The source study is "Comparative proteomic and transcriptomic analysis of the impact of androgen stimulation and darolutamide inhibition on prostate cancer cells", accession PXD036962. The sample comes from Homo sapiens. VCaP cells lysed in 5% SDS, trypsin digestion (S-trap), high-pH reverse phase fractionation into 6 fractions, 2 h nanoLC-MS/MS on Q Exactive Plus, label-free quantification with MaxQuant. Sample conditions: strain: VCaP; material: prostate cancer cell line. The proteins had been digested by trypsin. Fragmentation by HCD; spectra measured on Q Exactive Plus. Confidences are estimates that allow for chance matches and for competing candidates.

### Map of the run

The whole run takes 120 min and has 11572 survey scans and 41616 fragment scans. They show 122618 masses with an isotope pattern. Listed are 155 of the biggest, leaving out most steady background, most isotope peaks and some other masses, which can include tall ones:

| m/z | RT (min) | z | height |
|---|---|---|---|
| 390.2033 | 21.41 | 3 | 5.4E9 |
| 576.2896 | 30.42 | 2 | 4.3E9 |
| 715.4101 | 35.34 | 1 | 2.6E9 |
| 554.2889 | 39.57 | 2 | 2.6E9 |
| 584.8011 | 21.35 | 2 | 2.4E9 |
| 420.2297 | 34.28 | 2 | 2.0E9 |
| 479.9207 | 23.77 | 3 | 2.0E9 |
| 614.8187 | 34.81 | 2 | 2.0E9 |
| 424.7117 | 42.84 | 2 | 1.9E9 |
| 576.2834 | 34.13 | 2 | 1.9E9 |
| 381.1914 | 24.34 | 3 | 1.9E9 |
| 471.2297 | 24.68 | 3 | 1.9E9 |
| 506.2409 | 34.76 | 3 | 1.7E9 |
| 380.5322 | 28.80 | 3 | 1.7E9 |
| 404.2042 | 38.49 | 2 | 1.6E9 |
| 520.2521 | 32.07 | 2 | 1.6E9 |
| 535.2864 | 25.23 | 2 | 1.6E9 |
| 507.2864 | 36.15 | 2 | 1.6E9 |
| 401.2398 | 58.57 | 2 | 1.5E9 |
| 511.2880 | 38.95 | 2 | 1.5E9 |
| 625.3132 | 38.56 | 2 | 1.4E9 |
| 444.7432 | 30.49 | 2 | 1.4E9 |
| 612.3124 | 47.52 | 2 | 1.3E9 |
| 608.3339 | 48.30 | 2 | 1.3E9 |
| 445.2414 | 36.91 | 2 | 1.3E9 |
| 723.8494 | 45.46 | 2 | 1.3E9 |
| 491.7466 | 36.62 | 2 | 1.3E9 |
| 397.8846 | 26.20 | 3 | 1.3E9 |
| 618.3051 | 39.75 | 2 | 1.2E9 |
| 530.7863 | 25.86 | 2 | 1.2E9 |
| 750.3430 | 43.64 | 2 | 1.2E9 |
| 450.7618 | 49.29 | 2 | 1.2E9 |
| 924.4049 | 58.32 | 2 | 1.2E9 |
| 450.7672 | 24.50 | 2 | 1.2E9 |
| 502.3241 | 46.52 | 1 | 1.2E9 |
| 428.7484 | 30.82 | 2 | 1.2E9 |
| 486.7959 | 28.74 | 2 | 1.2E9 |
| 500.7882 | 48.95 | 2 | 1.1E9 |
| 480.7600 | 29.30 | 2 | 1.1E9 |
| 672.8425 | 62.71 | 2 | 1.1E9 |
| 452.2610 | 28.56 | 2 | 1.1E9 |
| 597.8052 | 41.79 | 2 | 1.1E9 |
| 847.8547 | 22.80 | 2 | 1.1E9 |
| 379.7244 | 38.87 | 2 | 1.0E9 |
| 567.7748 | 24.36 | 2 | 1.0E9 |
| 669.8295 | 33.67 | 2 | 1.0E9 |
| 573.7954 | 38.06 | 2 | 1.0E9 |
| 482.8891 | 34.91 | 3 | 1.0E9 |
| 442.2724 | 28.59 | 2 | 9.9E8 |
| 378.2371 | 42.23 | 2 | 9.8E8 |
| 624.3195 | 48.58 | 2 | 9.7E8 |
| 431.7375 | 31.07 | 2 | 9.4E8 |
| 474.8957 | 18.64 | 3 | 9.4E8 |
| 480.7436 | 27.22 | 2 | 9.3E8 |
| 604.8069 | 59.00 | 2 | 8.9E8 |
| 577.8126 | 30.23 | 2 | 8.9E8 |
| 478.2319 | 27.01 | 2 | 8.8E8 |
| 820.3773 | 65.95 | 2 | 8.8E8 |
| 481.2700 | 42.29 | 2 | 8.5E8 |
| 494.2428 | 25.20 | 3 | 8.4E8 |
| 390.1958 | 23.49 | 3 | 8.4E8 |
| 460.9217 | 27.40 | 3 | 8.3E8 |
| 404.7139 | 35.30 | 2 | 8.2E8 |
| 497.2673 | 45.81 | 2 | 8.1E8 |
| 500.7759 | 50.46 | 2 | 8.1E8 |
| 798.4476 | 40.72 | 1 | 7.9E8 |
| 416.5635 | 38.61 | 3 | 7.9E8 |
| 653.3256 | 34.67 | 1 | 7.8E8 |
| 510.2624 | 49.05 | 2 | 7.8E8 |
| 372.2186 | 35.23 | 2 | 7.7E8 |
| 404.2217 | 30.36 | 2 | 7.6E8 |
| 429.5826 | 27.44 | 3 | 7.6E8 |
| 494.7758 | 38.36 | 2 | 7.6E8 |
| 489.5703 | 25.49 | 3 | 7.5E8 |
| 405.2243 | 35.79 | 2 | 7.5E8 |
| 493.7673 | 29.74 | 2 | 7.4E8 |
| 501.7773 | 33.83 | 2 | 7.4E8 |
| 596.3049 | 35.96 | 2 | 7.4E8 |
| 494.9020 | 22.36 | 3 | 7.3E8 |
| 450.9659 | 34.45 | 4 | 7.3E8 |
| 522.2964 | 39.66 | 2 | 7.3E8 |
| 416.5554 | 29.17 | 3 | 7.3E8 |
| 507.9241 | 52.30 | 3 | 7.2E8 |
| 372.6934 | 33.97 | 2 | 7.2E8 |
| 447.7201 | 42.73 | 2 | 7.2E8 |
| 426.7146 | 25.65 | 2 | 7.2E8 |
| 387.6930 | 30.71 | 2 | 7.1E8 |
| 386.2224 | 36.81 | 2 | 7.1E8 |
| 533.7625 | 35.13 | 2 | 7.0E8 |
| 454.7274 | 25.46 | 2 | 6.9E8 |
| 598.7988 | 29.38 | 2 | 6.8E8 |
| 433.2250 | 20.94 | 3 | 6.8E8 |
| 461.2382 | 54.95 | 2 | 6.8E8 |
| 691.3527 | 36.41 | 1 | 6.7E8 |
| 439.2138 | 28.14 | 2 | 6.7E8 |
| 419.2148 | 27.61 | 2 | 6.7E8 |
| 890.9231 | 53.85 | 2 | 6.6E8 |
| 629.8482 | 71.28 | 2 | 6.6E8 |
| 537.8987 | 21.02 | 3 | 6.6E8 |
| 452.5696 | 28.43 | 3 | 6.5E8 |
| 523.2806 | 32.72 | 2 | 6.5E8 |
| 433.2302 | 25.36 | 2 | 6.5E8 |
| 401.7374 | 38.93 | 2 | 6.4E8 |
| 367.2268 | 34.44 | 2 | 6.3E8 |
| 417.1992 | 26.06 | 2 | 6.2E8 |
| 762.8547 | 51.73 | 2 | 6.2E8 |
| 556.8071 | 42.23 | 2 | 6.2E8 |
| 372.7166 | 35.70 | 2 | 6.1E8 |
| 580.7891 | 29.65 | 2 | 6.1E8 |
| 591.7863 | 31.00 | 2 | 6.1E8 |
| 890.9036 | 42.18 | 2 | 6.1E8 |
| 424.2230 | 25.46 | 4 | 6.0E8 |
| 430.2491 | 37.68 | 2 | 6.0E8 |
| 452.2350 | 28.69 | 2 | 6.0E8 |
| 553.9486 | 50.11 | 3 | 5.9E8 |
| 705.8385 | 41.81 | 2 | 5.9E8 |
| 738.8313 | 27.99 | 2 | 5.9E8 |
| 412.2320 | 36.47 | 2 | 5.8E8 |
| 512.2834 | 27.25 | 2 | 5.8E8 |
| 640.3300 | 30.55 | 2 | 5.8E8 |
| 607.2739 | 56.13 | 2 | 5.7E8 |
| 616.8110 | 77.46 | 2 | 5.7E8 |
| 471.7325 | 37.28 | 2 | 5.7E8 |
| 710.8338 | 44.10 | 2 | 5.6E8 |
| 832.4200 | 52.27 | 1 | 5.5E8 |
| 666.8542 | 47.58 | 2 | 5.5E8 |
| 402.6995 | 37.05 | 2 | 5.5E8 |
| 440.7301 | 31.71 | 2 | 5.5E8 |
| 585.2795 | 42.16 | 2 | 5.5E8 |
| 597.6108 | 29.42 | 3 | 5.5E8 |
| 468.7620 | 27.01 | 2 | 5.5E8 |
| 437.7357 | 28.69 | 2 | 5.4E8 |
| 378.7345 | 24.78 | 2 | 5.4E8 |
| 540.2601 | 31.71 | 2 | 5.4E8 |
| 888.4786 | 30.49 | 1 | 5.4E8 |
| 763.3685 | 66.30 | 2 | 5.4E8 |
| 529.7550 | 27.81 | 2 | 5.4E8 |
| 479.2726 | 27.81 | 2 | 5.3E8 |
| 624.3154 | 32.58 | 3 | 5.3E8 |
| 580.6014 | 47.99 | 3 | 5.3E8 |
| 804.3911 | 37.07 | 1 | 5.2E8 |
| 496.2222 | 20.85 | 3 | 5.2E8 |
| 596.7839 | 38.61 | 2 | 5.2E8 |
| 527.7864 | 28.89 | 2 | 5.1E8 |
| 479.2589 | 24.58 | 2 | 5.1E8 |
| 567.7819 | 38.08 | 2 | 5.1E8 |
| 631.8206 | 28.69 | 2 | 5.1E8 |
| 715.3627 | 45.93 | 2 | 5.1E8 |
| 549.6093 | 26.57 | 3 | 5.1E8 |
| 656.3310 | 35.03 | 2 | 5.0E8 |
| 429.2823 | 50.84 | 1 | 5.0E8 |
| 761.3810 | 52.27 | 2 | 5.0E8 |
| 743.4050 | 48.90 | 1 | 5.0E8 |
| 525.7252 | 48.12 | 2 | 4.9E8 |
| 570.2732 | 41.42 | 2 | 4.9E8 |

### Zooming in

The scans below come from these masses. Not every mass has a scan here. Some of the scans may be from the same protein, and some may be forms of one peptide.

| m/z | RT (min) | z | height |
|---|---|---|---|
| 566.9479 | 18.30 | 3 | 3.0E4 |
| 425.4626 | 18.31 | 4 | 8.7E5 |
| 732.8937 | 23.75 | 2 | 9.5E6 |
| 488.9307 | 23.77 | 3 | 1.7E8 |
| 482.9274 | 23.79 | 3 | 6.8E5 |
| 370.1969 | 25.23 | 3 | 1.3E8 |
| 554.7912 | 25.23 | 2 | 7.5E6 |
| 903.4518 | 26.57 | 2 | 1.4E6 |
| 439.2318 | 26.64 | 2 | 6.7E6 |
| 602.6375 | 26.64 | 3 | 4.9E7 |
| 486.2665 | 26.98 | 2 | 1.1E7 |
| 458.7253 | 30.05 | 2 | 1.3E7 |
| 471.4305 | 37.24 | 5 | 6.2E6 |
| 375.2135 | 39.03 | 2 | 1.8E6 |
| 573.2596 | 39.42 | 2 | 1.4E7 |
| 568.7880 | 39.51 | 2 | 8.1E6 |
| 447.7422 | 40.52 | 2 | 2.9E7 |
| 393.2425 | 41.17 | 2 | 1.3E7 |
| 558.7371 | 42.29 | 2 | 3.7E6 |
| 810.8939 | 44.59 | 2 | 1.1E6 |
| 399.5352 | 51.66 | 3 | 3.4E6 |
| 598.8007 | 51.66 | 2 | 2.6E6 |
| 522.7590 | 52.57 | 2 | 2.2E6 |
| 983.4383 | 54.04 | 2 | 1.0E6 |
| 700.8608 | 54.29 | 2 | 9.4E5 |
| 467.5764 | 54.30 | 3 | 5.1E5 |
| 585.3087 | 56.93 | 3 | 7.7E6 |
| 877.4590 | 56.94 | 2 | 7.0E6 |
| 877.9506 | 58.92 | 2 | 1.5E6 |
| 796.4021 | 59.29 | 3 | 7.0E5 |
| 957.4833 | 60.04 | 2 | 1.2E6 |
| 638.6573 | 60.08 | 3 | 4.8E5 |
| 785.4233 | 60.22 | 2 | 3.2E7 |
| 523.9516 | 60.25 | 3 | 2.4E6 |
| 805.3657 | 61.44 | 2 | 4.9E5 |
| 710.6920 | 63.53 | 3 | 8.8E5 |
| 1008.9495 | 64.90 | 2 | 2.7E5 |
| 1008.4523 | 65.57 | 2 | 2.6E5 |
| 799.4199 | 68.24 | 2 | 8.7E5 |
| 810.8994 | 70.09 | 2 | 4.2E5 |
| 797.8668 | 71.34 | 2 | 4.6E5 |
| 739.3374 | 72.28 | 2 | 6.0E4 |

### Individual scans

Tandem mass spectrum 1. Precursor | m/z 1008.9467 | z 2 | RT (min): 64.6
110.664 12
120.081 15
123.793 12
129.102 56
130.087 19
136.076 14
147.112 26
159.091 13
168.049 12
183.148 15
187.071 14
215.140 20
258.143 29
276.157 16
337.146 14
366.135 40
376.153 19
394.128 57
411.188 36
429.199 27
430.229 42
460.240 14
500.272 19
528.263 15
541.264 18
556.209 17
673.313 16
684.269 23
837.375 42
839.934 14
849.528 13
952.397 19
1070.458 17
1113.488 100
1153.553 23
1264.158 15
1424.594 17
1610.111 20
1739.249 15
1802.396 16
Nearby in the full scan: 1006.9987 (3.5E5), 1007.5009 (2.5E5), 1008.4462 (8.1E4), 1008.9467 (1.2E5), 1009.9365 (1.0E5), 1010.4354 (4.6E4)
Assignments: [(129.102, "y1-H2O+"), (130.087, "y1-NH3+"), (147.112, "y1+"), (215.140, "a2+"), (258.143, "y2-H2O+"), (276.157, "y2+"), (376.153, "internal-LM[Oxidation]D"), (411.188, "b4-H2O+"), (429.199, "b4+"), (430.229, "y4+"), (500.272, "a5+"), (528.263, "b5+"), (541.264, "y5-NH3+"), (556.209, "internal-PPMDD"), (673.313, "y6+"), (684.269, "internal-PPMDDQ"), (1113.488, "y10+")]
Candidates, best first: {"ELADVLM[Oxidation]DPPMDDQPGEK via the M+1 peak": "90%"}
Protein: Rab GTPase-activating protein 1 (RABGAP1, Q9Y3P9)

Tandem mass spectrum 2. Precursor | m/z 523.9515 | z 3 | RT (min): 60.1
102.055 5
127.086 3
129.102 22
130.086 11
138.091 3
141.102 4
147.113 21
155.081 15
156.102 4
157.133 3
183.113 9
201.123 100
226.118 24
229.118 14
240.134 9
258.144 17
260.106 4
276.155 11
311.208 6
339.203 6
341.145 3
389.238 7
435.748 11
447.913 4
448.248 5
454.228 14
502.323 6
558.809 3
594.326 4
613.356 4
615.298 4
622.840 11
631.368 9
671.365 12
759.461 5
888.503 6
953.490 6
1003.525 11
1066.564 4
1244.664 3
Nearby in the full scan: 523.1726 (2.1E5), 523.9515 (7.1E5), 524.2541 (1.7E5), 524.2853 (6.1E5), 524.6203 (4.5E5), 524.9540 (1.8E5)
Assignments: [(102.055, "Imm-E"), (127.086, "internal-PG-CO"), (129.102, "y1-H2O+"), (130.086, "y1-NH3+"), (147.113, "y1+"), (155.081, "internal-PG"), (201.123, "a2+"), (226.118, "internal-PGA"), (229.118, "b2+"), (258.144, "y2-H2O+"), (276.155, "y2+"), (339.203, "internal-LPGA"), (389.238, "y3+"), (435.748, "y7-H2O++"), (447.913, "y12+++"), (448.248, "y12+++ 13C"), (454.228, "b5+"), (502.323, "y4+"), (558.809, "y9++"), (594.326, "y10++"), (613.356, "y5-H2O+"), (622.840, "y11++"), (631.368, "y5+"), (671.365, "y12++"), (759.461, "y6+"), (888.503, "y7+"), (1003.525, "y8+"), (1244.664, "y11+")]
Candidates, best first: {"DLPGALDEKELIEK": "99%"}
Protein: ADP-ribosylation factor-like protein 8A (ARL8A, Q96BM9)

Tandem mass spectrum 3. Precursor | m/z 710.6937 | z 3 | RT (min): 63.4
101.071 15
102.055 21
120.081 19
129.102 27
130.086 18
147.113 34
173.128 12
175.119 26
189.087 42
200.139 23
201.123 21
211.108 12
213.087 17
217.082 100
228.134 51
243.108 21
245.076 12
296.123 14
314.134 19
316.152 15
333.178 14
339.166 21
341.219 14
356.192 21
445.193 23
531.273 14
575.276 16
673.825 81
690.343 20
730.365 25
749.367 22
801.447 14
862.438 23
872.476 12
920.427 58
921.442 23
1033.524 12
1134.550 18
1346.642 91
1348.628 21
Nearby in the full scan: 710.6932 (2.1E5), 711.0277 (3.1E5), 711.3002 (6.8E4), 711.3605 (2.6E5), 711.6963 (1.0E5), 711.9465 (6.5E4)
Assignments: [(101.071, "Imm-Q"), (102.055, "Imm-E"), (175.119, "y1+"), (189.087, "a2+"), (200.139, "internal-VQ-CO"), (213.087, "internal-PD"), (217.082, "b2+"), (228.134, "internal-VQ"), (243.108, "internal-QN"), (296.123, "internal-PDT-H2O"), (314.134, "internal-PDT"), (316.152, "b3+"), (341.219, "internal-NLL"), (356.192, "internal-QNL"), (673.825, "y11++"), (690.343, "y5+"), (730.365, "y12++"), (920.427, "y7+"), (1033.524, "y8+"), (1134.550, "y9+"), (1346.642, "y11+")]
Candidates, best first: {"SEVQNLLPDTITEEEKER": "99%"}
Protein: Serine/threonine-protein kinase SMG1 (SMG1, Q96Q15)

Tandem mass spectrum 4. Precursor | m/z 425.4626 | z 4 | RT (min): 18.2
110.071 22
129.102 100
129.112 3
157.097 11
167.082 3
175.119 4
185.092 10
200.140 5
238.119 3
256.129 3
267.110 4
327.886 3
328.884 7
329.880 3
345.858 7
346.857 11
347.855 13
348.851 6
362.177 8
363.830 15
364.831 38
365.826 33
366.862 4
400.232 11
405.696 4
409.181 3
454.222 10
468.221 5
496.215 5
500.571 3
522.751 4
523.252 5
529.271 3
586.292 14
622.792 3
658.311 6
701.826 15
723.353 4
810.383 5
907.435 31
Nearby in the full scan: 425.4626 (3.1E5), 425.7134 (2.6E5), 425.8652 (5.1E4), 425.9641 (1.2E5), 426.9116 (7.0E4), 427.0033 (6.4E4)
Assignments: [(110.071, "Imm-H"), (129.112, "Imm-R"), (175.119, "y1+"), (200.140, "b2+"), (238.119, "internal-PSA-H2O"), (256.129, "internal-PSA"), (362.177, "y7++"), (400.232, "y4+"), (405.696, "y8++"), (409.181, "internal-AAEH"), (454.222, "y9++"), (468.221, "y14+++"), (500.571, "y15+++"), (522.751, "y10++"), (523.252, "y10++ 13C"), (529.271, "y5+"), (586.292, "y6+"), (622.792, "y12++"), (658.311, "y13++"), (701.826, "y14++"), (723.353, "y7+"), (810.383, "y8+"), (907.435, "y9+")]
Candidates, best first: {"AKPSAAEHPSHGEGPAR": "99%"}
Protein: 3'-5' RNA nuclease TATDN2 (TATDN2, Q93075)

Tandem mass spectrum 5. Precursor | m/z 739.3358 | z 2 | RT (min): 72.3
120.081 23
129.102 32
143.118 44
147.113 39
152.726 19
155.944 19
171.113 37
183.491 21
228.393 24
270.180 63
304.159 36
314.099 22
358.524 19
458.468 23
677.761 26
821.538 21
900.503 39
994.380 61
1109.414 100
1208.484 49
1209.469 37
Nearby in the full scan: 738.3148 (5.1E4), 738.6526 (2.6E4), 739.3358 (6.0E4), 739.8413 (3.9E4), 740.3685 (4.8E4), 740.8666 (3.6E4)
Assignments: [(120.081, "Imm-F"), (143.118, "a2+"), (171.113, "b2+"), (270.180, "b3+"), (304.159, "y2+"), (994.380, "y8+"), (1109.414, "y9+"), (1208.484, "y10+")]
Candidates, best first: {"GLVVDMD[Dehydrated]GFEEER": "20%", "GLVVDMDGFE[Dehydrated]EER": "10%", "GLVVDMDGFEE[Dehydrated]ER": "5%"}
Same sequence; the site is what is uncertain.
Protein: Alanine--tRNA ligase, cytoplasmic (AARS1, P49588), if the peptide is right

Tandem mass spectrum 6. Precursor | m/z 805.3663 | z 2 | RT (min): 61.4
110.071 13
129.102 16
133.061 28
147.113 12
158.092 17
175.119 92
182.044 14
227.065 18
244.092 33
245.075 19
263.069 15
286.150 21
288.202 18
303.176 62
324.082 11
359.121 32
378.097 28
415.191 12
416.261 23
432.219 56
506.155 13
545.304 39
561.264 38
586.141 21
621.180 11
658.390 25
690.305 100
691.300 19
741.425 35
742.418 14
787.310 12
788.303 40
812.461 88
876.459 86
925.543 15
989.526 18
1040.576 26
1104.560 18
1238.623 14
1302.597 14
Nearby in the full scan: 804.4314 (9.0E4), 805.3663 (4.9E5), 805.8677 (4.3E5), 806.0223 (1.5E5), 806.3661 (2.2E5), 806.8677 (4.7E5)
Assignments: [(158.092, "y1-NH3+"), (175.119, "y1+"), (227.065, "b2-NH3+"), (244.092, "b2+"), (288.202, "y2+"), (359.121, "b3+"), (378.097, "internal-DM[Oxidation]D"), (416.261, "y3+"), (506.155, "b4+"), (545.304, "y4+"), (621.180, "b5+"), (658.390, "y5+"), (741.425, "y6-CH4SO+"), (812.461, "y7-CH4SO+"), (876.459, "y7+"), (925.543, "y8-CH4SO+"), (1040.576, "y9-CH4SO+"), (1104.560, "y9+")]
Candidates, best first: {"DQDM[Oxidation]DIAM[Oxidation]IEQLR": "99%"}
Protein: Leucine-rich repeat and calponin homology domain-containing protein 1 (LRCH1, Q9Y2L9)

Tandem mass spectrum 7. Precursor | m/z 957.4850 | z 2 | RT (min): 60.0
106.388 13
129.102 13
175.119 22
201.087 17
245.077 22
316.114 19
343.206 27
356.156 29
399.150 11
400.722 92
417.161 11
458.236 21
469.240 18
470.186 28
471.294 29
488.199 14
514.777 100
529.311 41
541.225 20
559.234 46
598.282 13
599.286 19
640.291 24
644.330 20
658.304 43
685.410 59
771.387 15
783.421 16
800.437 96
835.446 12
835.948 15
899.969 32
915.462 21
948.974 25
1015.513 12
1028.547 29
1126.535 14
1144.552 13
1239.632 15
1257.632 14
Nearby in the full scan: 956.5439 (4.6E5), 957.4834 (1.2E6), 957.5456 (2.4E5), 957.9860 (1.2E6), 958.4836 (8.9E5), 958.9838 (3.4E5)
Assignments: [(175.119, "y1+"), (201.087, "internal-EA"), (245.077, "b2+"), (316.114, "b3+"), (399.150, "b4-H2O+"), (417.161, "b4+"), (470.186, "b5-H2O+"), (488.199, "b5+"), (514.777, "y9++"), (529.311, "y5+"), (541.225, "b6-H2O+"), (559.234, "b6+"), (640.291, "b7-H2O+"), (658.304, "b7+"), (685.410, "y6+"), (771.387, "b8+"), (800.437, "y7+"), (835.446, "y16++"), (835.948, "y16++ 13C"), (899.969, "y17++"), (915.462, "y8+"), (948.974, "p-NH3++"), (1028.547, "y9+"), (1239.632, "y11-NH3+")]
Candidates, best first: {"DEATAAVIDLN[Deamidated]DRPIGSR": "99%"}
Protein: RNA-binding protein 12 (RBM12, Q9NTZ6)

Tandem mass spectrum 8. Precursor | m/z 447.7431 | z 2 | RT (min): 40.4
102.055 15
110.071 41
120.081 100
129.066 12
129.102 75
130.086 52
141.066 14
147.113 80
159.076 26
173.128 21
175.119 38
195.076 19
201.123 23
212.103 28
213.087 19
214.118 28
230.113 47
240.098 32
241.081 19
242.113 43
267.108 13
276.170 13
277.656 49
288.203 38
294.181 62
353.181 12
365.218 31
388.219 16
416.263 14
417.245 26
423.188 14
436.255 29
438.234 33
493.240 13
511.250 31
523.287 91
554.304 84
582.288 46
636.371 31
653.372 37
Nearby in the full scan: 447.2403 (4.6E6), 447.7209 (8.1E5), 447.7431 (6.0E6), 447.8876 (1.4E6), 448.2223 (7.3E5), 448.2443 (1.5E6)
Assignments: [(102.055, "Imm-E"), (120.081, "Imm-F"), (129.102, "y1-H2O+"), (130.086, "y1-NH3+"), (141.066, "internal-SA-H2O"), (147.113, "y1+"), (159.076, "internal-SA"), (173.128, "internal-IS-CO"), (201.123, "internal-IS"), (230.113, "a2+"), (240.098, "b2-H2O+"), (241.081, "b2-NH3+"), (276.170, "y2-H2O+"), (294.181, "y2+"), (353.181, "b3-H2O+"), (365.218, "y3+"), (436.255, "y4+"), (438.234, "p-H2O++"), (511.250, "b5-H2O+"), (523.287, "y5+"), (582.288, "b6-H2O+"), (636.371, "y6+")]
Candidates, best first: {"QEISAAFK via the M+1 peak": "90%"}
Protein: Annexin A5 (ANXA5, P08758)

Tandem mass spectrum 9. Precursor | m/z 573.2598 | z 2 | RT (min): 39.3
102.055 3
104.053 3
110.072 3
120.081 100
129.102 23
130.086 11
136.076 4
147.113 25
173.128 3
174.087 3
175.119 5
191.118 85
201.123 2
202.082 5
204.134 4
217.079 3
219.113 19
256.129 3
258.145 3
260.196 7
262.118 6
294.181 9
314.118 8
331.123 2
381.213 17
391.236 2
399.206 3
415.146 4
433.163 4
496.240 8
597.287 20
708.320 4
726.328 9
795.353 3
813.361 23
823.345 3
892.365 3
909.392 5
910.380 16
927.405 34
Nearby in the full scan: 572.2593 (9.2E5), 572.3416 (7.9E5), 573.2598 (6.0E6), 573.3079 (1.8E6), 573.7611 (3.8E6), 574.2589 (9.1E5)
Assignments: [(102.055, "Imm-E"), (120.081, "Imm-F"), (129.102, "y1-H2O+"), (130.086, "y1-NH3+"), (147.113, "y1+"), (174.087, "internal-NS-CO"), (191.118, "a2+"), (202.082, "internal-NS"), (219.113, "b2+"), (262.118, "internal-FN"), (294.181, "y2+"), (331.123, "internal-NSE"), (381.213, "y3+"), (496.240, "y4+"), (597.287, "y5+"), (708.320, "y6-H2O+"), (726.328, "y6+"), (795.353, "y7-H2O+"), (813.361, "y7+"), (909.392, "y8-H2O+"), (910.380, "y8-NH3+"), (927.405, "y8+")]
Candidates, best first: {"AFNSETDSFK": "99%"}
Protein: Synergin gamma (SYNRG, Q9UMZ2)

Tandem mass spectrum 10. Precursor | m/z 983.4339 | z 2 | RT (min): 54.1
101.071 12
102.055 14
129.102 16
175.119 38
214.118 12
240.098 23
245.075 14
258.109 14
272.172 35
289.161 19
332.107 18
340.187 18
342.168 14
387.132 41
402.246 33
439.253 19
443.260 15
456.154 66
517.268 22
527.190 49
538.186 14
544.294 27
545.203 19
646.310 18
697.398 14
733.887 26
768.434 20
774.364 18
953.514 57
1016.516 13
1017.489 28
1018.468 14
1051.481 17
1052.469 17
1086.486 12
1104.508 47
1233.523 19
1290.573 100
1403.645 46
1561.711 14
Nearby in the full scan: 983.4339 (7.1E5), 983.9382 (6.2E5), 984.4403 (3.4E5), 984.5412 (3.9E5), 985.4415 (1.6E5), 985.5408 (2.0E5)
Assignments: [(101.071, "Imm-Q"), (102.055, "a1+"), (175.119, "y1+"), (240.098, "b2-H2O+"), (245.075, "internal-ED"), (258.109, "b2+"), (289.161, "y2+"), (387.132, "b3-H2O+"), (402.246, "y3+"), (517.268, "y4+"), (545.203, "b5-H2O+"), (646.310, "y5+"), (774.364, "y6+"), (1017.489, "y8+"), (1086.486, "y9-H2O+"), (1104.508, "y9+"), (1290.573, "y11+"), (1403.645, "y12+"), (1561.711, "y14+")]
Candidates, best first: {"EQM[Oxidation]SALGESGWQEDINR": "99%"}
Protein: Midasin (MDN1, Q9NU22)

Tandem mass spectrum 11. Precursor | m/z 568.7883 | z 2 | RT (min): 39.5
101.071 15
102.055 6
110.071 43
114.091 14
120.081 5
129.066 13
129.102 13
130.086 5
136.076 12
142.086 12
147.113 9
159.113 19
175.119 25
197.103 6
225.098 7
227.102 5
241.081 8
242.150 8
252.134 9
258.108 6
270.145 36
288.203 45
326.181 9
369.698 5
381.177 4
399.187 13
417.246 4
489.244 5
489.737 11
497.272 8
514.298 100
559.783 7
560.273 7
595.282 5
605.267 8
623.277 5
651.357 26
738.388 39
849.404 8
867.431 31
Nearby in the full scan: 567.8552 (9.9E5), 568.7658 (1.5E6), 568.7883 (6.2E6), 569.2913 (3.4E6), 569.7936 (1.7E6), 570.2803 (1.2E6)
Assignments: [(101.071, "Imm-Q"), (102.055, "Imm-E"), (110.071, "Imm-H"), (114.091, "a1+"), (142.086, "b1+"), (175.119, "y1+"), (197.103, "internal-SH-CO"), (225.098, "internal-SH"), (227.102, "internal-PE"), (242.150, "a2+"), (252.134, "b2-H2O+"), (258.108, "internal-QE"), (270.145, "b2+"), (288.203, "y2+"), (326.181, "y5++"), (369.698, "y6++"), (381.177, "b3-H2O+"), (399.187, "b3+"), (417.246, "y3+"), (489.244, "y8-H2O++"), (489.737, "y8-NH3++"), (497.272, "y4-NH3+"), (514.298, "y4+"), (559.783, "p-H2O++"), (560.273, "p-NH3++"), (595.282, "a5+"), (605.267, "b5-H2O+"), (623.277, "b5+"), (651.357, "y5+"), (738.388, "y6+"), (867.431, "y7+")]
Candidates, best first: {"[Formyl]-IQESHPELR": "90%"}
Protein: Sideroflexin-1 (SFXN1, Q9H9B4)

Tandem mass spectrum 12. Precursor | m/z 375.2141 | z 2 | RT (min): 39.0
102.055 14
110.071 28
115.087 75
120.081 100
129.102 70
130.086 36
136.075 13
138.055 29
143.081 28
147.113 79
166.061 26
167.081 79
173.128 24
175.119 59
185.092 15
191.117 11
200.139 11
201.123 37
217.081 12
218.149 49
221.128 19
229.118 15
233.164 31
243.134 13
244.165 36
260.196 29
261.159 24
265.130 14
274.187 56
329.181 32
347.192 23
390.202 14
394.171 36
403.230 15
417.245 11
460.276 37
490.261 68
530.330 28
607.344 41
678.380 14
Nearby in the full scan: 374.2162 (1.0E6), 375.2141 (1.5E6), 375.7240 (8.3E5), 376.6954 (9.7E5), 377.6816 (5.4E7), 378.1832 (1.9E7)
Assignments: [(102.055, "Imm-E"), (115.087, "a2+"), (120.081, "Imm-F"), (129.102, "y1-H2O+"), (130.086, "y1-NH3+"), (143.081, "b2+"), (147.113, "y1+"), (200.139, "y2-H2O+"), (201.123, "y2-NH3+"), (218.149, "y2+"), (233.164, "internal-FL-CO"), (243.134, "internal-LE"), (261.159, "internal-FL"), (329.181, "y3-H2O+"), (347.192, "y3+"), (390.202, "internal-FLE"), (403.230, "b4+"), (460.276, "y4+"), (607.344, "y5+"), (678.380, "y6+")]
Candidates, best first: {"AAFLEAK": "99%"}
Protein: Chromobox protein homolog 8 (CBX8, Q9HC52)

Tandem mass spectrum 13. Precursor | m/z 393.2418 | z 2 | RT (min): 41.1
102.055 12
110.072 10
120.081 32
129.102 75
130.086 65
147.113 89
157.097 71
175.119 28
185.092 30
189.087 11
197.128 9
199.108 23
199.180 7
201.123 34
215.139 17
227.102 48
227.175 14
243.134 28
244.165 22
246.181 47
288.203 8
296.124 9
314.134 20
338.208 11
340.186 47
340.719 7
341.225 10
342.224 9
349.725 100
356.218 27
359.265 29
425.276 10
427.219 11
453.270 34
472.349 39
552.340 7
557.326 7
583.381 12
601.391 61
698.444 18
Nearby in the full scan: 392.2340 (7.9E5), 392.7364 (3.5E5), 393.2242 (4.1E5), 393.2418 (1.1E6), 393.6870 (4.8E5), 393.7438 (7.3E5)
Assignments: [(102.055, "Imm-E"), (129.102, "y1-H2O+"), (130.086, "y1-NH3+"), (147.113, "y1+"), (157.097, "a2+"), (185.092, "b2+"), (199.108, "internal-PE-CO"), (199.180, "internal-IL-CO"), (215.139, "internal-EI-CO"), (227.102, "internal-PE"), (227.175, "internal-IL"), (243.134, "internal-EI"), (246.181, "y2+"), (296.124, "b3-H2O+"), (314.134, "b3+"), (338.208, "internal-EIL-H2O"), (340.186, "internal-PEI"), (340.719, "y6-H2O++"), (349.725, "y6++"), (356.218, "internal-EIL"), (359.265, "y3+"), (427.219, "b4+"), (453.270, "internal-PEIL"), (472.349, "y4+"), (552.340, "internal-PEILV"), (583.381, "y5-H2O+"), (601.391, "y5+"), (698.444, "y6+")]
Candidates, best first: {"SPEILVK": "99%"}
Protein: Serine/threonine-protein phosphatase 1 regulatory subunit 10 (PPP1R10, Q96QC0)

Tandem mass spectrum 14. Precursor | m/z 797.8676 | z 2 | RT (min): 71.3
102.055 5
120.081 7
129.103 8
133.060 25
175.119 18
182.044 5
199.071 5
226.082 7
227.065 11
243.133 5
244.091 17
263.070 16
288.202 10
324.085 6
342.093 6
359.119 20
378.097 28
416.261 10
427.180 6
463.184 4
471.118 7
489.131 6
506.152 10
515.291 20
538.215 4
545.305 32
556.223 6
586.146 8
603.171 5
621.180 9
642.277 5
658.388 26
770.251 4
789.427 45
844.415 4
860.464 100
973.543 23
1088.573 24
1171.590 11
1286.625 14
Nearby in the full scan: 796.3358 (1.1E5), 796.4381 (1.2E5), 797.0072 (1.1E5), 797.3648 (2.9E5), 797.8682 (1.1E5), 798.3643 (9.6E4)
Assignments: [(102.055, "Imm-E"), (175.119, "y1+"), (226.082, "b2-H2O+"), (227.065, "b2-NH3+"), (243.133, "internal-IE"), (244.091, "b2+"), (263.070, "internal-DM[Oxidation]"), (288.202, "y2+"), (342.093, "b3-NH3+"), (359.119, "b3+"), (378.097, "internal-DM[Oxidation]D"), (416.261, "y3+"), (489.131, "b4-NH3+"), (506.152, "b4+"), (545.305, "y4+"), (603.171, "b5-H2O+"), (621.180, "b5+"), (658.388, "y5+"), (789.427, "y6+"), (860.464, "y7+"), (973.543, "y8+"), (1088.573, "y9+")]
Candidates, best first: {"DQDM[Oxidation]DIAMIEQLR via the M+1 peak": "99%"}
Protein: Leucine-rich repeat and calponin homology domain-containing protein 1 (LRCH1, Q9Y2L9)

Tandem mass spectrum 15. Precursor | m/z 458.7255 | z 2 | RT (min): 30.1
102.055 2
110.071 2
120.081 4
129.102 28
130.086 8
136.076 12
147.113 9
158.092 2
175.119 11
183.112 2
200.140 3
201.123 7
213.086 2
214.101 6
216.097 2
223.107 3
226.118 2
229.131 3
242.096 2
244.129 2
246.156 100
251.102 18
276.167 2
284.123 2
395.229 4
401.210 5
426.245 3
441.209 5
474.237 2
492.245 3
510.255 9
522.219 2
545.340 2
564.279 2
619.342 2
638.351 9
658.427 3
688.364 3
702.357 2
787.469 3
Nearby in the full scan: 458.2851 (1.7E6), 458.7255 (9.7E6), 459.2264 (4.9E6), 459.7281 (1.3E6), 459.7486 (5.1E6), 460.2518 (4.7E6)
Assignments: [(120.081, "Imm-F"), (129.102, "y1-H2O+"), (130.086, "y1-NH3+"), (136.076, "Imm-Y"), (147.113, "y1+"), (251.102, "a2+"), (395.229, "y3+"), (401.210, "y6++"), (492.245, "y4-H2O+"), (510.255, "y4+"), (522.219, "b4+"), (638.351, "y5+")]
Candidates, best first: {"DYKDFTK": "99%"}
Protein: Synergin gamma (SYNRG, Q9UMZ2)

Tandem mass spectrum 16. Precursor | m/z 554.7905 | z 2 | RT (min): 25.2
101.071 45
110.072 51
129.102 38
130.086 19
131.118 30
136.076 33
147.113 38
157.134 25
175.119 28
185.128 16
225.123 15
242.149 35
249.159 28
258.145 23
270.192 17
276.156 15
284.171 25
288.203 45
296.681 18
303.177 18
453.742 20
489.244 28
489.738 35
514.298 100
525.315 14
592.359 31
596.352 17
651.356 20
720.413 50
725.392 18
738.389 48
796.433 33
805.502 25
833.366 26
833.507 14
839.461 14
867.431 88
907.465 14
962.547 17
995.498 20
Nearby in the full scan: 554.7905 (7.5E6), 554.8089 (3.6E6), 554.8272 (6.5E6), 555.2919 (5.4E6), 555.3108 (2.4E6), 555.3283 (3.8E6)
Relative to scan 11, the neutral mass is about 28.00 Da lighter. The peaks in common include scan 11's y1+, y2+, y4+, y5+, y6+ and y7+. Moved by the same mass: scan 11's b2+ to 242.149.
Assignments: [(101.071, "Imm-Q"), (110.072, "Imm-H"), (175.119, "y1+"), (225.123, "b2-NH3+"), (242.149, "b2+"), (270.192, "y2-H2O+"), (288.203, "y2+"), (489.244, "y8-H2O++"), (489.738, "y8-NH3++"), (514.298, "y4+"), (651.356, "y5+"), (738.389, "y6+"), (867.431, "y7+"), (995.498, "y8+")]
Candidates, best first: {"IQESHPELR": "99%"}
Protein: Sideroflexin-1 (SFXN1, Q9H9B4)
Probable second peptide in the scan: LAQAEAAGLHK [z=2] - y1+ 147.113, b2+ 185.128, y2+ 284.171, y5+ 525.315, y6+ 596.352, y7+ 725.392, y8+ 796.433

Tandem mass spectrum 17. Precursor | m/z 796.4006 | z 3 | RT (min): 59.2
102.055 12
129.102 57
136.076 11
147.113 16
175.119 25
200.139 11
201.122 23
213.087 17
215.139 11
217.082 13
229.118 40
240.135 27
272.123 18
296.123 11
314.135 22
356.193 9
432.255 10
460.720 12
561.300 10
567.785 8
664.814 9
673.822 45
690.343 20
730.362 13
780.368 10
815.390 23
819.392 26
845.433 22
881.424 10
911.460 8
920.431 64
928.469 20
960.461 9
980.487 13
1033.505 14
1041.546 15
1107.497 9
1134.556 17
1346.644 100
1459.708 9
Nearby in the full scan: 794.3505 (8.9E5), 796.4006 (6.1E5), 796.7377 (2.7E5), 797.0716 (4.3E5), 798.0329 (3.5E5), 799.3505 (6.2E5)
Compared with scan 3, the neutral mass is about 257.12 Da heavier. Recurring here: that scan's y1+, y5+, y7+, y8+, y9+, y11+, y11++ and y12++.
Assignments: [(102.055, "a1+"), (175.119, "y1+"), (201.122, "internal-EV-CO"), (213.087, "internal-PD"), (215.139, "internal-TI"), (217.082, "internal-SE"), (229.118, "internal-EV"), (240.135, "b2-H2O+"), (296.123, "internal-PDT-H2O"), (314.135, "internal-PDT"), (356.193, "internal-QNL"), (432.255, "y3+"), (460.720, "y7++"), (561.300, "y4+"), (567.785, "y9++"), (664.814, "y11-H2O++"), (673.822, "y11++"), (690.343, "y5+"), (730.362, "y12++"), (815.390, "b7+"), (819.392, "y6+"), (911.460, "b8-NH3+"), (920.431, "y7+"), (928.469, "b8+"), (1033.505, "y8+"), (1041.546, "b9+"), (1134.556, "y9+"), (1346.644, "y11+"), (1459.708, "y12+")]
Candidates, best first: {"EKSEVQNLLPDTITEEEKER": "98%"}
Protein: Serine/threonine-protein kinase SMG1 (SMG1, Q96Q15)

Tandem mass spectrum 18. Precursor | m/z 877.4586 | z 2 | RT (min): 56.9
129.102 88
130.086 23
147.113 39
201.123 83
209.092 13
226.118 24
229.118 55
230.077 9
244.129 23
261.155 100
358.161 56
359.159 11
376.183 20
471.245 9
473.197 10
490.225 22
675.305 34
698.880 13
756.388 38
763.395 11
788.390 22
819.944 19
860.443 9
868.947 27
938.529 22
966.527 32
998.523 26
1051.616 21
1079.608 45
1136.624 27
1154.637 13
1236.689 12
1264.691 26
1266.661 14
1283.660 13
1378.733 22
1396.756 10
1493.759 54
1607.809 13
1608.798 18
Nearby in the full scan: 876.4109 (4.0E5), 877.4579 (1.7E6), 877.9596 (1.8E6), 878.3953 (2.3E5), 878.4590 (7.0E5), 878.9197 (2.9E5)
Assignments: [(129.102, "y1-H2O+"), (130.086, "y1-NH3+"), (147.113, "y1+"), (201.123, "a2+"), (229.118, "b2+"), (230.077, "internal-ND"), (244.129, "y2-NH3+"), (261.155, "y2+"), (358.161, "b3+"), (359.159, "y3-NH3+"), (376.183, "y3+"), (471.245, "b4+"), (473.197, "y4-NH3+"), (490.225, "y4+"), (675.305, "y6+"), (698.880, "y12++"), (756.388, "b6+"), (763.395, "y13++"), (788.390, "y7+"), (819.944, "y14++"), (868.947, "p-NH3++"), (938.529, "a8+"), (966.527, "b8+"), (998.523, "y9+"), (1051.616, "a9+"), (1079.608, "b9+"), (1136.624, "b10+"), (1154.637, "y10+"), (1236.689, "a11+"), (1264.691, "b11+"), (1283.660, "y11+"), (1378.733, "b12+"), (1396.756, "y12+"), (1493.759, "b13+"), (1607.809, "b14+"), (1608.798, "b14+ 13C")]
Candidates, best first: {"DLEIERPILGQNDNK": "99%"}
Protein: Protein NDRG3 (NDRG3, Q9UGV2)

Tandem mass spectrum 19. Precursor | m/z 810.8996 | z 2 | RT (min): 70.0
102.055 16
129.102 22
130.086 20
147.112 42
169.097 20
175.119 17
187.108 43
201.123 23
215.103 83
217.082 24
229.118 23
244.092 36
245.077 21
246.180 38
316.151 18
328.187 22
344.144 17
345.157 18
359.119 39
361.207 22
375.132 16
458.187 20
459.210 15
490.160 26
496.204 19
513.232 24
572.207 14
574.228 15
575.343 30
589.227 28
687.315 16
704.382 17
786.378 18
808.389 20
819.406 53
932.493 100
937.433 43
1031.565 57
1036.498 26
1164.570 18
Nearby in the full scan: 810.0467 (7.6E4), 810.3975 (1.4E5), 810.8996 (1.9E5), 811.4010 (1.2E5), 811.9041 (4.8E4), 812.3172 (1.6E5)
Assignments: [(102.055, "Imm-E"), (175.119, "y1+"), (187.108, "a2+"), (215.103, "b2+"), (328.187, "b3+"), (808.389, "y7+"), (937.433, "y8+"), (1036.498, "y9+"), (1164.570, "y10+")]
Candidates, best first: {"DVLEQVEAYQAEAR": "95%"}
Protein: Lysine-specific demethylase 5D (KDM5D, Q9BY66)
Probable second peptide in the scan: VDENMVIDETLDVK [z=2] - y1+ 147.112, y2+ 246.180, b3+ 344.144, y3+ 361.207, b4+ 458.187, y5+ 575.343, b5+ 589.227, y6+ 704.382, y7+ 819.406, y8+ 932.493, y9+ 1031.565

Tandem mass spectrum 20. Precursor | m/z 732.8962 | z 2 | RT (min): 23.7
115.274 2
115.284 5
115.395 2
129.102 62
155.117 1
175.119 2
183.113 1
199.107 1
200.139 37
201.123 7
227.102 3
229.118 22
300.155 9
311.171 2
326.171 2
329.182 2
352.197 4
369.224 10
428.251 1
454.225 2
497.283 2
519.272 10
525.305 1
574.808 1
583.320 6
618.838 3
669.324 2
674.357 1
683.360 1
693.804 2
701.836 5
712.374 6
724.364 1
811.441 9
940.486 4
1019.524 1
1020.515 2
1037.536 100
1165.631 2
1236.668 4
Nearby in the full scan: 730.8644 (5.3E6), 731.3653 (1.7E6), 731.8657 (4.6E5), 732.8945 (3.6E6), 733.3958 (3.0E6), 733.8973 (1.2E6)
Assignments: [(175.119, "y1+"), (199.107, "internal-PE-CO"), (200.139, "internal-AK"), (201.123, "a2+"), (227.102, "internal-PE"), (229.118, "b2+"), (300.155, "b3+"), (311.171, "internal-EAK-H2O"), (326.171, "internal-PEV"), (329.182, "internal-EAK"), (352.197, "y3-NH3+"), (369.224, "y3+"), (428.251, "b4+"), (497.283, "y4+"), (519.272, "y9++"), (525.305, "b5+"), (574.808, "y10-NH3++"), (583.320, "y10++"), (618.838, "y11++"), (669.324, "internal-PEVQSQ"), (674.357, "y12-H2O++"), (683.360, "y12++"), (712.374, "y6+"), (811.441, "y7+"), (940.486, "y8+"), (1019.524, "y9-H2O+"), (1020.515, "y9-NH3+"), (1037.536, "y9+"), (1165.631, "y10+"), (1236.668, "y11+")]
Candidates, best first: {"VEAKPEVQSQPPR": "99%"}
Protein: Ras GTPase-activating protein-binding protein 2 (G3BP2, Q9UN86)

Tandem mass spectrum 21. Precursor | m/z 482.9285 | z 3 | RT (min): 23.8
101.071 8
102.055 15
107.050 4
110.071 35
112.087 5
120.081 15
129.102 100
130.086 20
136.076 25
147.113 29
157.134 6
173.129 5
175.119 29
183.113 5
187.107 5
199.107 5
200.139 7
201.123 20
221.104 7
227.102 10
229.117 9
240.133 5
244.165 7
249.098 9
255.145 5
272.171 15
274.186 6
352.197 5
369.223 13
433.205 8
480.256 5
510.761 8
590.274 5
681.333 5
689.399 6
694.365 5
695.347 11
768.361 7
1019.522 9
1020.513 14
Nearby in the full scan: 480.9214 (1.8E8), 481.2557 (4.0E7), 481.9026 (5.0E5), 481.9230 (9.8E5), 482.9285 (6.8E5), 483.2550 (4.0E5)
Against scan 20, this peptide measures about 18.01 Da lighter. The peaks in common include scan 20's b2+, y1+ and y3+. Moved by the same mass: that scan's y9+ to 1019.522.
Assignments: [(101.071, "Imm-Q"), (102.055, "Imm-E"), (112.087, "Imm-R-NH3"), (175.119, "y1+"), (201.123, "a2+"), (229.117, "b2+"), (255.145, "y2-NH3+"), (272.171, "y2+"), (352.197, "y3-NH3+"), (369.223, "y3+"), (480.256, "y4-NH3+"), (694.365, "y6-H2O+"), (695.347, "y6-NH3+"), (1019.522, "y9+")]
Candidates, best first: {"VEAKPE[Dehydrated]VQSQPPR": "75%", "VEAKPEVQS[Dehydrated]QPPR": "10%"}
Same sequence; the site is what is uncertain.
Protein: Ras GTPase-activating protein-binding protein 2 (G3BP2, Q9UN86)

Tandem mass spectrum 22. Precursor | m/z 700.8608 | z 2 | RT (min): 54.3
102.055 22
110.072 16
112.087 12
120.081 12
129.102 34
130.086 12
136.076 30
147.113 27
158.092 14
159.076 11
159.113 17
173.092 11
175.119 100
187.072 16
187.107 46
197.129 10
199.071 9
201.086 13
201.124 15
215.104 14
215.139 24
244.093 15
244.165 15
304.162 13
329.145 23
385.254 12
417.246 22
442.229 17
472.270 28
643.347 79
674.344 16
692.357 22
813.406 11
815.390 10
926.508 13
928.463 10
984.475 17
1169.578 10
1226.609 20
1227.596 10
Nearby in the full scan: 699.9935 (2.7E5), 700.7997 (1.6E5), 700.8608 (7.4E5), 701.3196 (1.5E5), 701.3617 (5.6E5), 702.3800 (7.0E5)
Assignments: [(102.055, "Imm-E"), (112.087, "Imm-R-NH3"), (158.092, "y1-NH3+"), (175.119, "y1+"), (187.107, "a2+"), (215.104, "b2+"), (244.093, "internal-NE"), (304.162, "y2+"), (329.145, "b3+"), (417.246, "y3+"), (472.270, "y7++"), (643.347, "y10++"), (674.344, "y5+"), (926.508, "y7-NH3+"), (984.475, "b8+"), (1226.609, "b10+")]
Candidates, best first: {"DVNELRQELER": "99%"}
Protein: Midasin (MDN1, Q9NU22)

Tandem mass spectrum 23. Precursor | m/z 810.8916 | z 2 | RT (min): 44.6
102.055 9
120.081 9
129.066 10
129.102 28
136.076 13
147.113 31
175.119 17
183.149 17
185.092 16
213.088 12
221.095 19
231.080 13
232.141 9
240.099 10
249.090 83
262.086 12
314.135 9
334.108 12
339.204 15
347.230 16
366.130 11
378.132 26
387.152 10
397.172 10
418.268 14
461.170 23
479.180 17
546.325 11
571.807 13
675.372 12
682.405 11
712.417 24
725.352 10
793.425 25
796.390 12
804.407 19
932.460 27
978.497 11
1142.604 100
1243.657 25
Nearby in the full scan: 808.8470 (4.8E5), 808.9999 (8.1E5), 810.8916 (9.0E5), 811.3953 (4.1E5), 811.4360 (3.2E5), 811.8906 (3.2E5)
Assignments: [(102.055, "Imm-E"), (129.102, "y1-H2O+"), (147.113, "y1+"), (185.092, "b2-CH4SO+"), (221.095, "a2+"), (231.080, "b2-H2O+"), (249.090, "b2+"), (314.135, "b3-CH4SO+"), (339.204, "internal-PIQ"), (347.230, "y3+"), (378.132, "b3+"), (387.152, "internal-QEE"), (418.268, "y4+"), (461.170, "b4-H2O+"), (479.180, "b4+"), (546.325, "y5+"), (571.807, "y10++"), (675.372, "y6+"), (725.352, "internal-PIQEEQ"), (804.407, "y7+"), (932.460, "y8+"), (1142.604, "y10+"), (1243.657, "y11+")]
Candidates, best first: {"M[Oxidation]TETPIQEEQASIK": "99%"}
Protein: Ran-binding protein 10 (RANBP10, Q6VN20)

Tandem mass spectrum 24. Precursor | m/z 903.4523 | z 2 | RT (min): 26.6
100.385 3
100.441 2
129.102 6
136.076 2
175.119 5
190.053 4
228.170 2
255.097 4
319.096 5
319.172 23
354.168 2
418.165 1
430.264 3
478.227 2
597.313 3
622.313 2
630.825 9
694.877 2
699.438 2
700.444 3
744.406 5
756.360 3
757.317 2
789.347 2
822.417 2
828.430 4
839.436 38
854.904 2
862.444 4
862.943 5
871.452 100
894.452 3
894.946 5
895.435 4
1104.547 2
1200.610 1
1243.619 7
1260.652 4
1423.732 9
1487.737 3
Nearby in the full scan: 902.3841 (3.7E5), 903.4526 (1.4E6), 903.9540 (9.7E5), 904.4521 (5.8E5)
Assignments: [(175.119, "y1+"), (190.053, "b1+"), (255.097, "b2-CH4SO+"), (319.096, "b2+"), (319.172, "y3+"), (354.168, "b3-CH4SO+"), (418.165, "b3+"), (622.313, "y12-NH3++"), (630.825, "y12++"), (694.877, "y13++"), (744.406, "y14++"), (756.360, "y7+"), (871.452, "p-CH4SO++"), (894.946, "p-NH3++"), (895.435, "y8-NH3+"), (1243.619, "y12-NH3+"), (1260.652, "y12+"), (1423.732, "b13-CH4SO+"), (1487.737, "b13+")]
Candidates, best first: {"[Acetyl]-M[Oxidation]EVKPPPGRPQPDSGR": "99%"}
Protein: Heterogeneous nuclear ribonucleoprotein A3 (HNRNPA3, P51991)

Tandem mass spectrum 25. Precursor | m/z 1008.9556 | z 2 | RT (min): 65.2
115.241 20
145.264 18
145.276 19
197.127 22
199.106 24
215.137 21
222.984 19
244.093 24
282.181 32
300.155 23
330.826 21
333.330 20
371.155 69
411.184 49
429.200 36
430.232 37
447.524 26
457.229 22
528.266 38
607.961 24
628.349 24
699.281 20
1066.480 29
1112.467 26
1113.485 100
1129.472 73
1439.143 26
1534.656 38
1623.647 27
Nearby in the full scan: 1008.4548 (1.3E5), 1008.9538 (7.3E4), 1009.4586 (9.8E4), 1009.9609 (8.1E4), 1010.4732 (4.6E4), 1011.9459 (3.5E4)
Assignments: [(215.137, "a2+"), (300.155, "internal-LAD"), (411.184, "b4-H2O+"), (429.200, "b4+"), (430.232, "y4+"), (528.266, "b5+"), (1113.485, "y10+")]
Candidates, best first: {"ELADVLM[Oxidation]DPPMDDQPGEK via the M+1 peak": "55%"}
Protein: Rab GTPase-activating protein 1 (RABGAP1, Q9Y3P9), if the peptide is right

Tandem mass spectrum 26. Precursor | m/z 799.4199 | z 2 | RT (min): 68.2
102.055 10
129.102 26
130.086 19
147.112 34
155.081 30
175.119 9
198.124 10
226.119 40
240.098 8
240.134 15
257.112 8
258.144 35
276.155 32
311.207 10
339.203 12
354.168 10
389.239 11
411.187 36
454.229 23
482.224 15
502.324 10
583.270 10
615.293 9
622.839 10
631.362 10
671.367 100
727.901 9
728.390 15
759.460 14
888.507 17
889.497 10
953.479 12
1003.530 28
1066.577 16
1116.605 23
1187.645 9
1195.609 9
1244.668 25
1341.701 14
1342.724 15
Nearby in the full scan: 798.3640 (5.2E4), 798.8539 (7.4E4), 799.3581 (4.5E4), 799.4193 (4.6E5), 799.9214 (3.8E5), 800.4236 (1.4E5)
Against scan 2, the neutral mass is about 27.99 Da heavier. Shared peaks include scan 2's y4+, y5+, y6+, y7+, y8+, y11+, y11++ and y12++. Shifted by that mass: scan 2's b2+ to 257.112, b5+ to 482.224.
Assignments: [(102.055, "Imm-E"), (129.102, "y1-H2O+"), (130.086, "y1-NH3+"), (147.112, "y1+"), (155.081, "internal-PG"), (226.119, "internal-PGA"), (257.112, "b2+"), (258.144, "y2-H2O+"), (276.155, "y2+"), (339.203, "internal-LPGA"), (354.168, "b3+"), (389.239, "y3+"), (411.187, "b4+"), (454.229, "a5+"), (482.224, "b5+"), (502.324, "y4+"), (583.270, "internal-PGALDE"), (622.839, "y11++"), (631.362, "y5+"), (671.367, "y12++"), (727.901, "y13++"), (759.460, "y6+"), (888.507, "y7+"), (1003.530, "y8+"), (1116.605, "y9+"), (1187.645, "y10+"), (1244.668, "y11+")]
Candidates, best first: {"[Formyl]-DLPGALDEKELIEK": "90%"}
Protein: ADP-ribosylation factor-like protein 8A (ARL8A, Q96BM9)

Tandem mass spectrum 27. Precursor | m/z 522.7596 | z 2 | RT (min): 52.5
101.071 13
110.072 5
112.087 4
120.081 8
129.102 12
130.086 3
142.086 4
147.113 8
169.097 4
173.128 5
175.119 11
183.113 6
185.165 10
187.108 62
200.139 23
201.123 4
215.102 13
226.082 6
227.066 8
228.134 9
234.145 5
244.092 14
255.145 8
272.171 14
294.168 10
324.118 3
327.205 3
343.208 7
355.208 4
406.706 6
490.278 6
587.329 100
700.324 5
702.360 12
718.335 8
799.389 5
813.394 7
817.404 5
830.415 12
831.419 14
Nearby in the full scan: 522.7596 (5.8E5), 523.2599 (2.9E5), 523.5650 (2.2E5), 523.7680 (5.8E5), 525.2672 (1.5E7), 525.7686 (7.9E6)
Assignments: [(101.071, "Imm-Q"), (112.087, "Imm-R-NH3"), (120.081, "Imm-F"), (169.097, "internal-AP"), (175.119, "y1+"), (187.108, "a2+"), (200.139, "internal-VQ-CO"), (215.102, "b2+"), (228.134, "internal-VQ"), (244.092, "internal-QD"), (255.145, "y2-NH3+"), (272.171, "y2+"), (294.168, "y5++"), (343.208, "y3+"), (406.706, "y7-H2O++"), (490.278, "y4+"), (587.329, "y5+"), (702.360, "y6+"), (813.394, "y7-NH3+"), (830.415, "y7+")]
Candidates, best first: {"DVQDPFAPR": "99%"}
Protein: Transcription elongation factor A protein-like 3 (TCEAL3, Q969E4) (or a close relative)

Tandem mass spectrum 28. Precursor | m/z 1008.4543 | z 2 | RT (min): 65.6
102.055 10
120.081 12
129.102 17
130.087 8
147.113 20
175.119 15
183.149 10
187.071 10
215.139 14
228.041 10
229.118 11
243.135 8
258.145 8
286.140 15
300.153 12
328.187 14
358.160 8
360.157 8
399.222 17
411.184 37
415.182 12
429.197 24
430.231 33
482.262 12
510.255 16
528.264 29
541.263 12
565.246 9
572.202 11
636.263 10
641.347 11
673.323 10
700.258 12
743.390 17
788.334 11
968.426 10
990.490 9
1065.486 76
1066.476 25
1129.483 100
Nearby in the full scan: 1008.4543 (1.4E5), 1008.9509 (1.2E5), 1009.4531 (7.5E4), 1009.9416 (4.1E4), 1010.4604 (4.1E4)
Assignments: [(102.055, "a1+"), (129.102, "y1-H2O+"), (130.087, "y1-NH3+"), (147.113, "y1+"), (187.071, "internal-AD"), (215.139, "a2+"), (243.135, "b2+"), (258.145, "y2-H2O+"), (286.140, "internal-ADV"), (300.153, "internal-LAD"), (328.187, "internal-DVL"), (360.157, "internal-LMD"), (399.222, "internal-LADV"), (411.184, "b4-H2O+"), (429.197, "b4+"), (430.231, "y4+"), (510.255, "b5-H2O+"), (528.264, "b5+"), (541.263, "y5-NH3+"), (565.246, "y10++"), (572.202, "internal-PPM[Oxidation]DD"), (641.347, "b6+"), (673.323, "y6+"), (700.258, "internal-PPM[Oxidation]DDQ"), (788.334, "y7+"), (968.426, "y9-CH4SO+"), (1065.486, "y10-CH4SO+"), (1129.483, "y10+")]
Candidates, best first: {"ELADVLMDPPM[Oxidation]DDQPGEK": "98%"}
Protein: Rab GTPase-activating protein 1 (RABGAP1, Q9Y3P9)

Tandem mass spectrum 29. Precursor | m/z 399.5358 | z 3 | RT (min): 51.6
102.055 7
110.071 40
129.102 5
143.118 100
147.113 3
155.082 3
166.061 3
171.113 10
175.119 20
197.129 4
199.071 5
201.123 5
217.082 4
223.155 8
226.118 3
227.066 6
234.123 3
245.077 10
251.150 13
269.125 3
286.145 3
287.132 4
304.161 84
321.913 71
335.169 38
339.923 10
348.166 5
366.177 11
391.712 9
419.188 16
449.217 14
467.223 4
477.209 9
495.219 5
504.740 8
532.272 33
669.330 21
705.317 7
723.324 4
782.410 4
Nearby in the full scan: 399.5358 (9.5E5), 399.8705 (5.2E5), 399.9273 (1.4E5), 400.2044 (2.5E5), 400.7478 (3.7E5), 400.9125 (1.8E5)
Assignments: [(102.055, "Imm-E"), (110.071, "Imm-H"), (143.118, "a2+"), (171.113, "b2+"), (175.119, "y1+"), (217.082, "internal-ED-CO"), (223.155, "internal-LH-CO"), (227.066, "internal-ED-H2O"), (245.077, "internal-ED"), (251.150, "internal-LH"), (287.132, "y2-NH3+"), (304.161, "y2+"), (335.169, "y5++"), (366.177, "internal-DLH"), (391.712, "y6++"), (419.188, "y3+"), (495.219, "internal-EDLH"), (504.740, "y8-H2O++"), (532.272, "y4+"), (669.330, "y5+"), (782.410, "y6+")]
Candidates, best first: {"GLEDLHLDER": "99%"}
Protein: Serine/threonine-protein kinase SMG1 (SMG1, Q96Q15)

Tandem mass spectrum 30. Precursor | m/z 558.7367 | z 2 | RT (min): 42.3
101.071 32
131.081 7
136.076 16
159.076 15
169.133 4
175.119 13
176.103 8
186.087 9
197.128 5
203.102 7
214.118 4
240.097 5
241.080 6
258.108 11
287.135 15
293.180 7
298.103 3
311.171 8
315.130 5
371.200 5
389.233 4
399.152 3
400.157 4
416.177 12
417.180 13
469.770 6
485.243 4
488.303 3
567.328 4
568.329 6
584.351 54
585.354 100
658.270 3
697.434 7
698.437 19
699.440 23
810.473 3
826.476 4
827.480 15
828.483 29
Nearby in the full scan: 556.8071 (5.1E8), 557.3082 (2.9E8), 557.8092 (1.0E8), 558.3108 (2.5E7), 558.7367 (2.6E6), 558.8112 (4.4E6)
Assignments: [(136.076, "Imm-Y"), (203.102, "a2+"), (658.270, "y5+")]
Candidates, best first: {"TEDLGC[Carbamidomethyl]MYK": "60%"}
Protein: Cullin-3 (CUL3, Q13618), if the peptide is right

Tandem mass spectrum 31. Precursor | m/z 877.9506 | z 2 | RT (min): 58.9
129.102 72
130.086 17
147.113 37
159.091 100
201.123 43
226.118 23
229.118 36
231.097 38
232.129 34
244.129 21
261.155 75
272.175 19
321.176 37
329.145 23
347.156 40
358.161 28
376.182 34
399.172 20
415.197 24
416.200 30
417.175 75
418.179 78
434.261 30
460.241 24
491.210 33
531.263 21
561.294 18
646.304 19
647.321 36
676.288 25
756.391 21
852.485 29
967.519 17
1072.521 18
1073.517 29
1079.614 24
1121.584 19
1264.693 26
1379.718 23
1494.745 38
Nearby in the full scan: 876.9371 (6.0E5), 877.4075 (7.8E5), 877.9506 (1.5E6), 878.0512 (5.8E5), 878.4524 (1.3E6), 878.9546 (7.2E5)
Compared with scan 18, this peptide measures about 0.98 Da heavier. The peaks in common include that scan's b2+, b3+, b6+, b9+, b11+, y1+, y2+ and y3+. Shifted by that mass: that scan's b12+ to 1379.718, b13+ to 1494.745, y4+ to 491.210, y6+ to 676.288.
Assignments: [(129.102, "y1-H2O+"), (130.086, "y1-NH3+"), (147.113, "y1+"), (201.123, "a2+"), (229.118, "b2+"), (244.129, "y2-NH3+"), (261.155, "y2+"), (358.161, "b3+"), (376.182, "y3+"), (491.210, "y4+"), (676.288, "y6+"), (756.391, "b6+"), (1079.614, "b9+"), (1264.693, "b11+"), (1379.718, "b12+"), (1494.745, "b13+")]
Candidates, best first: {"DLEIERPILGQN[Deamidated]DNK": "99%"}
Protein: Protein NDRG3 (NDRG3, Q9UGV2)

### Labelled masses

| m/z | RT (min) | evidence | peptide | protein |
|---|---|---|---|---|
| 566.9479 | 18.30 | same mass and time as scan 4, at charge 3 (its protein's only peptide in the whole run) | AKPSAAEHPSHGEGPAR | TATDN2 (rests on one peptide) |
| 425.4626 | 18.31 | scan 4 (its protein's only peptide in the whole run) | AKPSAAEHPSHGEGPAR | TATDN2 (rests on one peptide) |
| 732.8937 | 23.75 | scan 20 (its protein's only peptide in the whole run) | VEAKPEVQSQPPR | G3BP2 (rests on one peptide) |
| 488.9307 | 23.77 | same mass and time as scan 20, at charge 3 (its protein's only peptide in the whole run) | VEAKPEVQSQPPR | G3BP2 (rests on one peptide) |
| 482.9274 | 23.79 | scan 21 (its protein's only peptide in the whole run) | VEAKPE[Dehydrated]VQSQPPR (site uncertain) | G3BP2 (rests on one peptide) |
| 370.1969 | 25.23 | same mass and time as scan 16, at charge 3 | IQESHPELR | SFXN1 |
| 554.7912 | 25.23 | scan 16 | IQESHPELR | SFXN1 |
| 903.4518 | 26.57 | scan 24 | [Acetyl]-M[Oxidation]EVKPPPGRPQPDSGR | HNRNPA3 |
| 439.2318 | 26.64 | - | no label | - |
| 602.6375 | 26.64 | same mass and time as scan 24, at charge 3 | [Acetyl]-M[Oxidation]EVKPPPGRPQPDSGR | HNRNPA3 |
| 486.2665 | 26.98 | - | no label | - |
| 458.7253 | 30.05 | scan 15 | DYKDFTK | SYNRG |
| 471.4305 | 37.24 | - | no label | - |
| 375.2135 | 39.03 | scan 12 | AAFLEAK | CBX8 |
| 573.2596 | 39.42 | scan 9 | AFNSETDSFK | SYNRG |
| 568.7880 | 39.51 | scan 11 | [Formyl]-IQESHPELR | SFXN1 |
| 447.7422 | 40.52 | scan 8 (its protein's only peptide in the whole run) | QEISAAFK via the M+1 peak | ANXA5 (rests on one peptide) |
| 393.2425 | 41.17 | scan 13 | SPEILVK | PPP1R10 |
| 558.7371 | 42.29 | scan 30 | TEDLGC[Carbamidomethyl]MYK (uncertain) | CUL3, if the peptide is right |
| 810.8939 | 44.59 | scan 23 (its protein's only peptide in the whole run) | M[Oxidation]TETPIQEEQASIK | RANBP10 (rests on one peptide) |
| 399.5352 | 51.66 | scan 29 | GLEDLHLDER | SMG1 |
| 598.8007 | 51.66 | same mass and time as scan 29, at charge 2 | GLEDLHLDER | SMG1 |
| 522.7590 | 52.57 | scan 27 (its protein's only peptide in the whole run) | DVQDPFAPR | TCEAL3 (or a close relative) (rests on one peptide) |
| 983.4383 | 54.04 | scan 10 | EQM[Oxidation]SALGESGWQEDINR | MDN1 |
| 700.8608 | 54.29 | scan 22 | DVNELRQELER | MDN1 |
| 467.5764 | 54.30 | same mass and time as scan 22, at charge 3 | DVNELRQELER | MDN1 |
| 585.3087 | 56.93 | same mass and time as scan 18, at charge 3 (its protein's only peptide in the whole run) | DLEIERPILGQNDNK | NDRG3 (rests on one peptide) |
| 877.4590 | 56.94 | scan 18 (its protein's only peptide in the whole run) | DLEIERPILGQNDNK | NDRG3 (rests on one peptide) |
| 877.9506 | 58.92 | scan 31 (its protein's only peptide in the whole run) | DLEIERPILGQN[Deamidated]DNK | NDRG3 (rests on one peptide) |
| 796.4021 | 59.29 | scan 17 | EKSEVQNLLPDTITEEEKER | SMG1 |
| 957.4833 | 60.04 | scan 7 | DEATAAVIDLN[Deamidated]DRPIGSR | RBM12 |
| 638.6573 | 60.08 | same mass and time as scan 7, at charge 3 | DEATAAVIDLN[Deamidated]DRPIGSR | RBM12 |
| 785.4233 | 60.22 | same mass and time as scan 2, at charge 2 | DLPGALDEKELIEK | ARL8A |
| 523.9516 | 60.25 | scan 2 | DLPGALDEKELIEK | ARL8A |
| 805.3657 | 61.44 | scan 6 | DQDM[Oxidation]DIAM[Oxidation]IEQLR | LRCH1 |
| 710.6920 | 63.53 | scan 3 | SEVQNLLPDTITEEEKER | SMG1 |
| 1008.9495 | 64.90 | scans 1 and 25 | ELADVLM[Oxidation]DPPMDDQPGEK via the M+1 peak | RABGAP1 |
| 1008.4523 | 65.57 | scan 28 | ELADVLMDPPM[Oxidation]DDQPGEK | RABGAP1 |
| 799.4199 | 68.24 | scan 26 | [Formyl]-DLPGALDEKELIEK | ARL8A |
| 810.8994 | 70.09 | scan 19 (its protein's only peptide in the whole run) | DVLEQVEAYQAEAR | KDM5D (rests on one peptide) |
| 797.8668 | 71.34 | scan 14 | DQDM[Oxidation]DIAMIEQLR via the M+1 peak | LRCH1 |
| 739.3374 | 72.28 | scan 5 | GLVVDMD[Dehydrated]GFEEER (only a guess) | AARS1, if the peptide is right |

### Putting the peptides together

- Scans 3, 17 and 29: 3 peptides of Serine/threonine-protein kinase SMG1 (SMG1, Q96Q15). These scans cover residues 1649-1668 and 2156-2165 of its 3661 residues.
- Scans 9 and 15: 2 peptides of Synergin gamma (SYNRG, Q9UMZ2). These scans cover residues 984-990 and 1272-1281 of its 1314 residues.
- Scans 10 and 22: 2 peptides of Midasin (MDN1, Q9NU22). These scans cover residues 2831-2847 and 5280-5290 of its 5596 residues.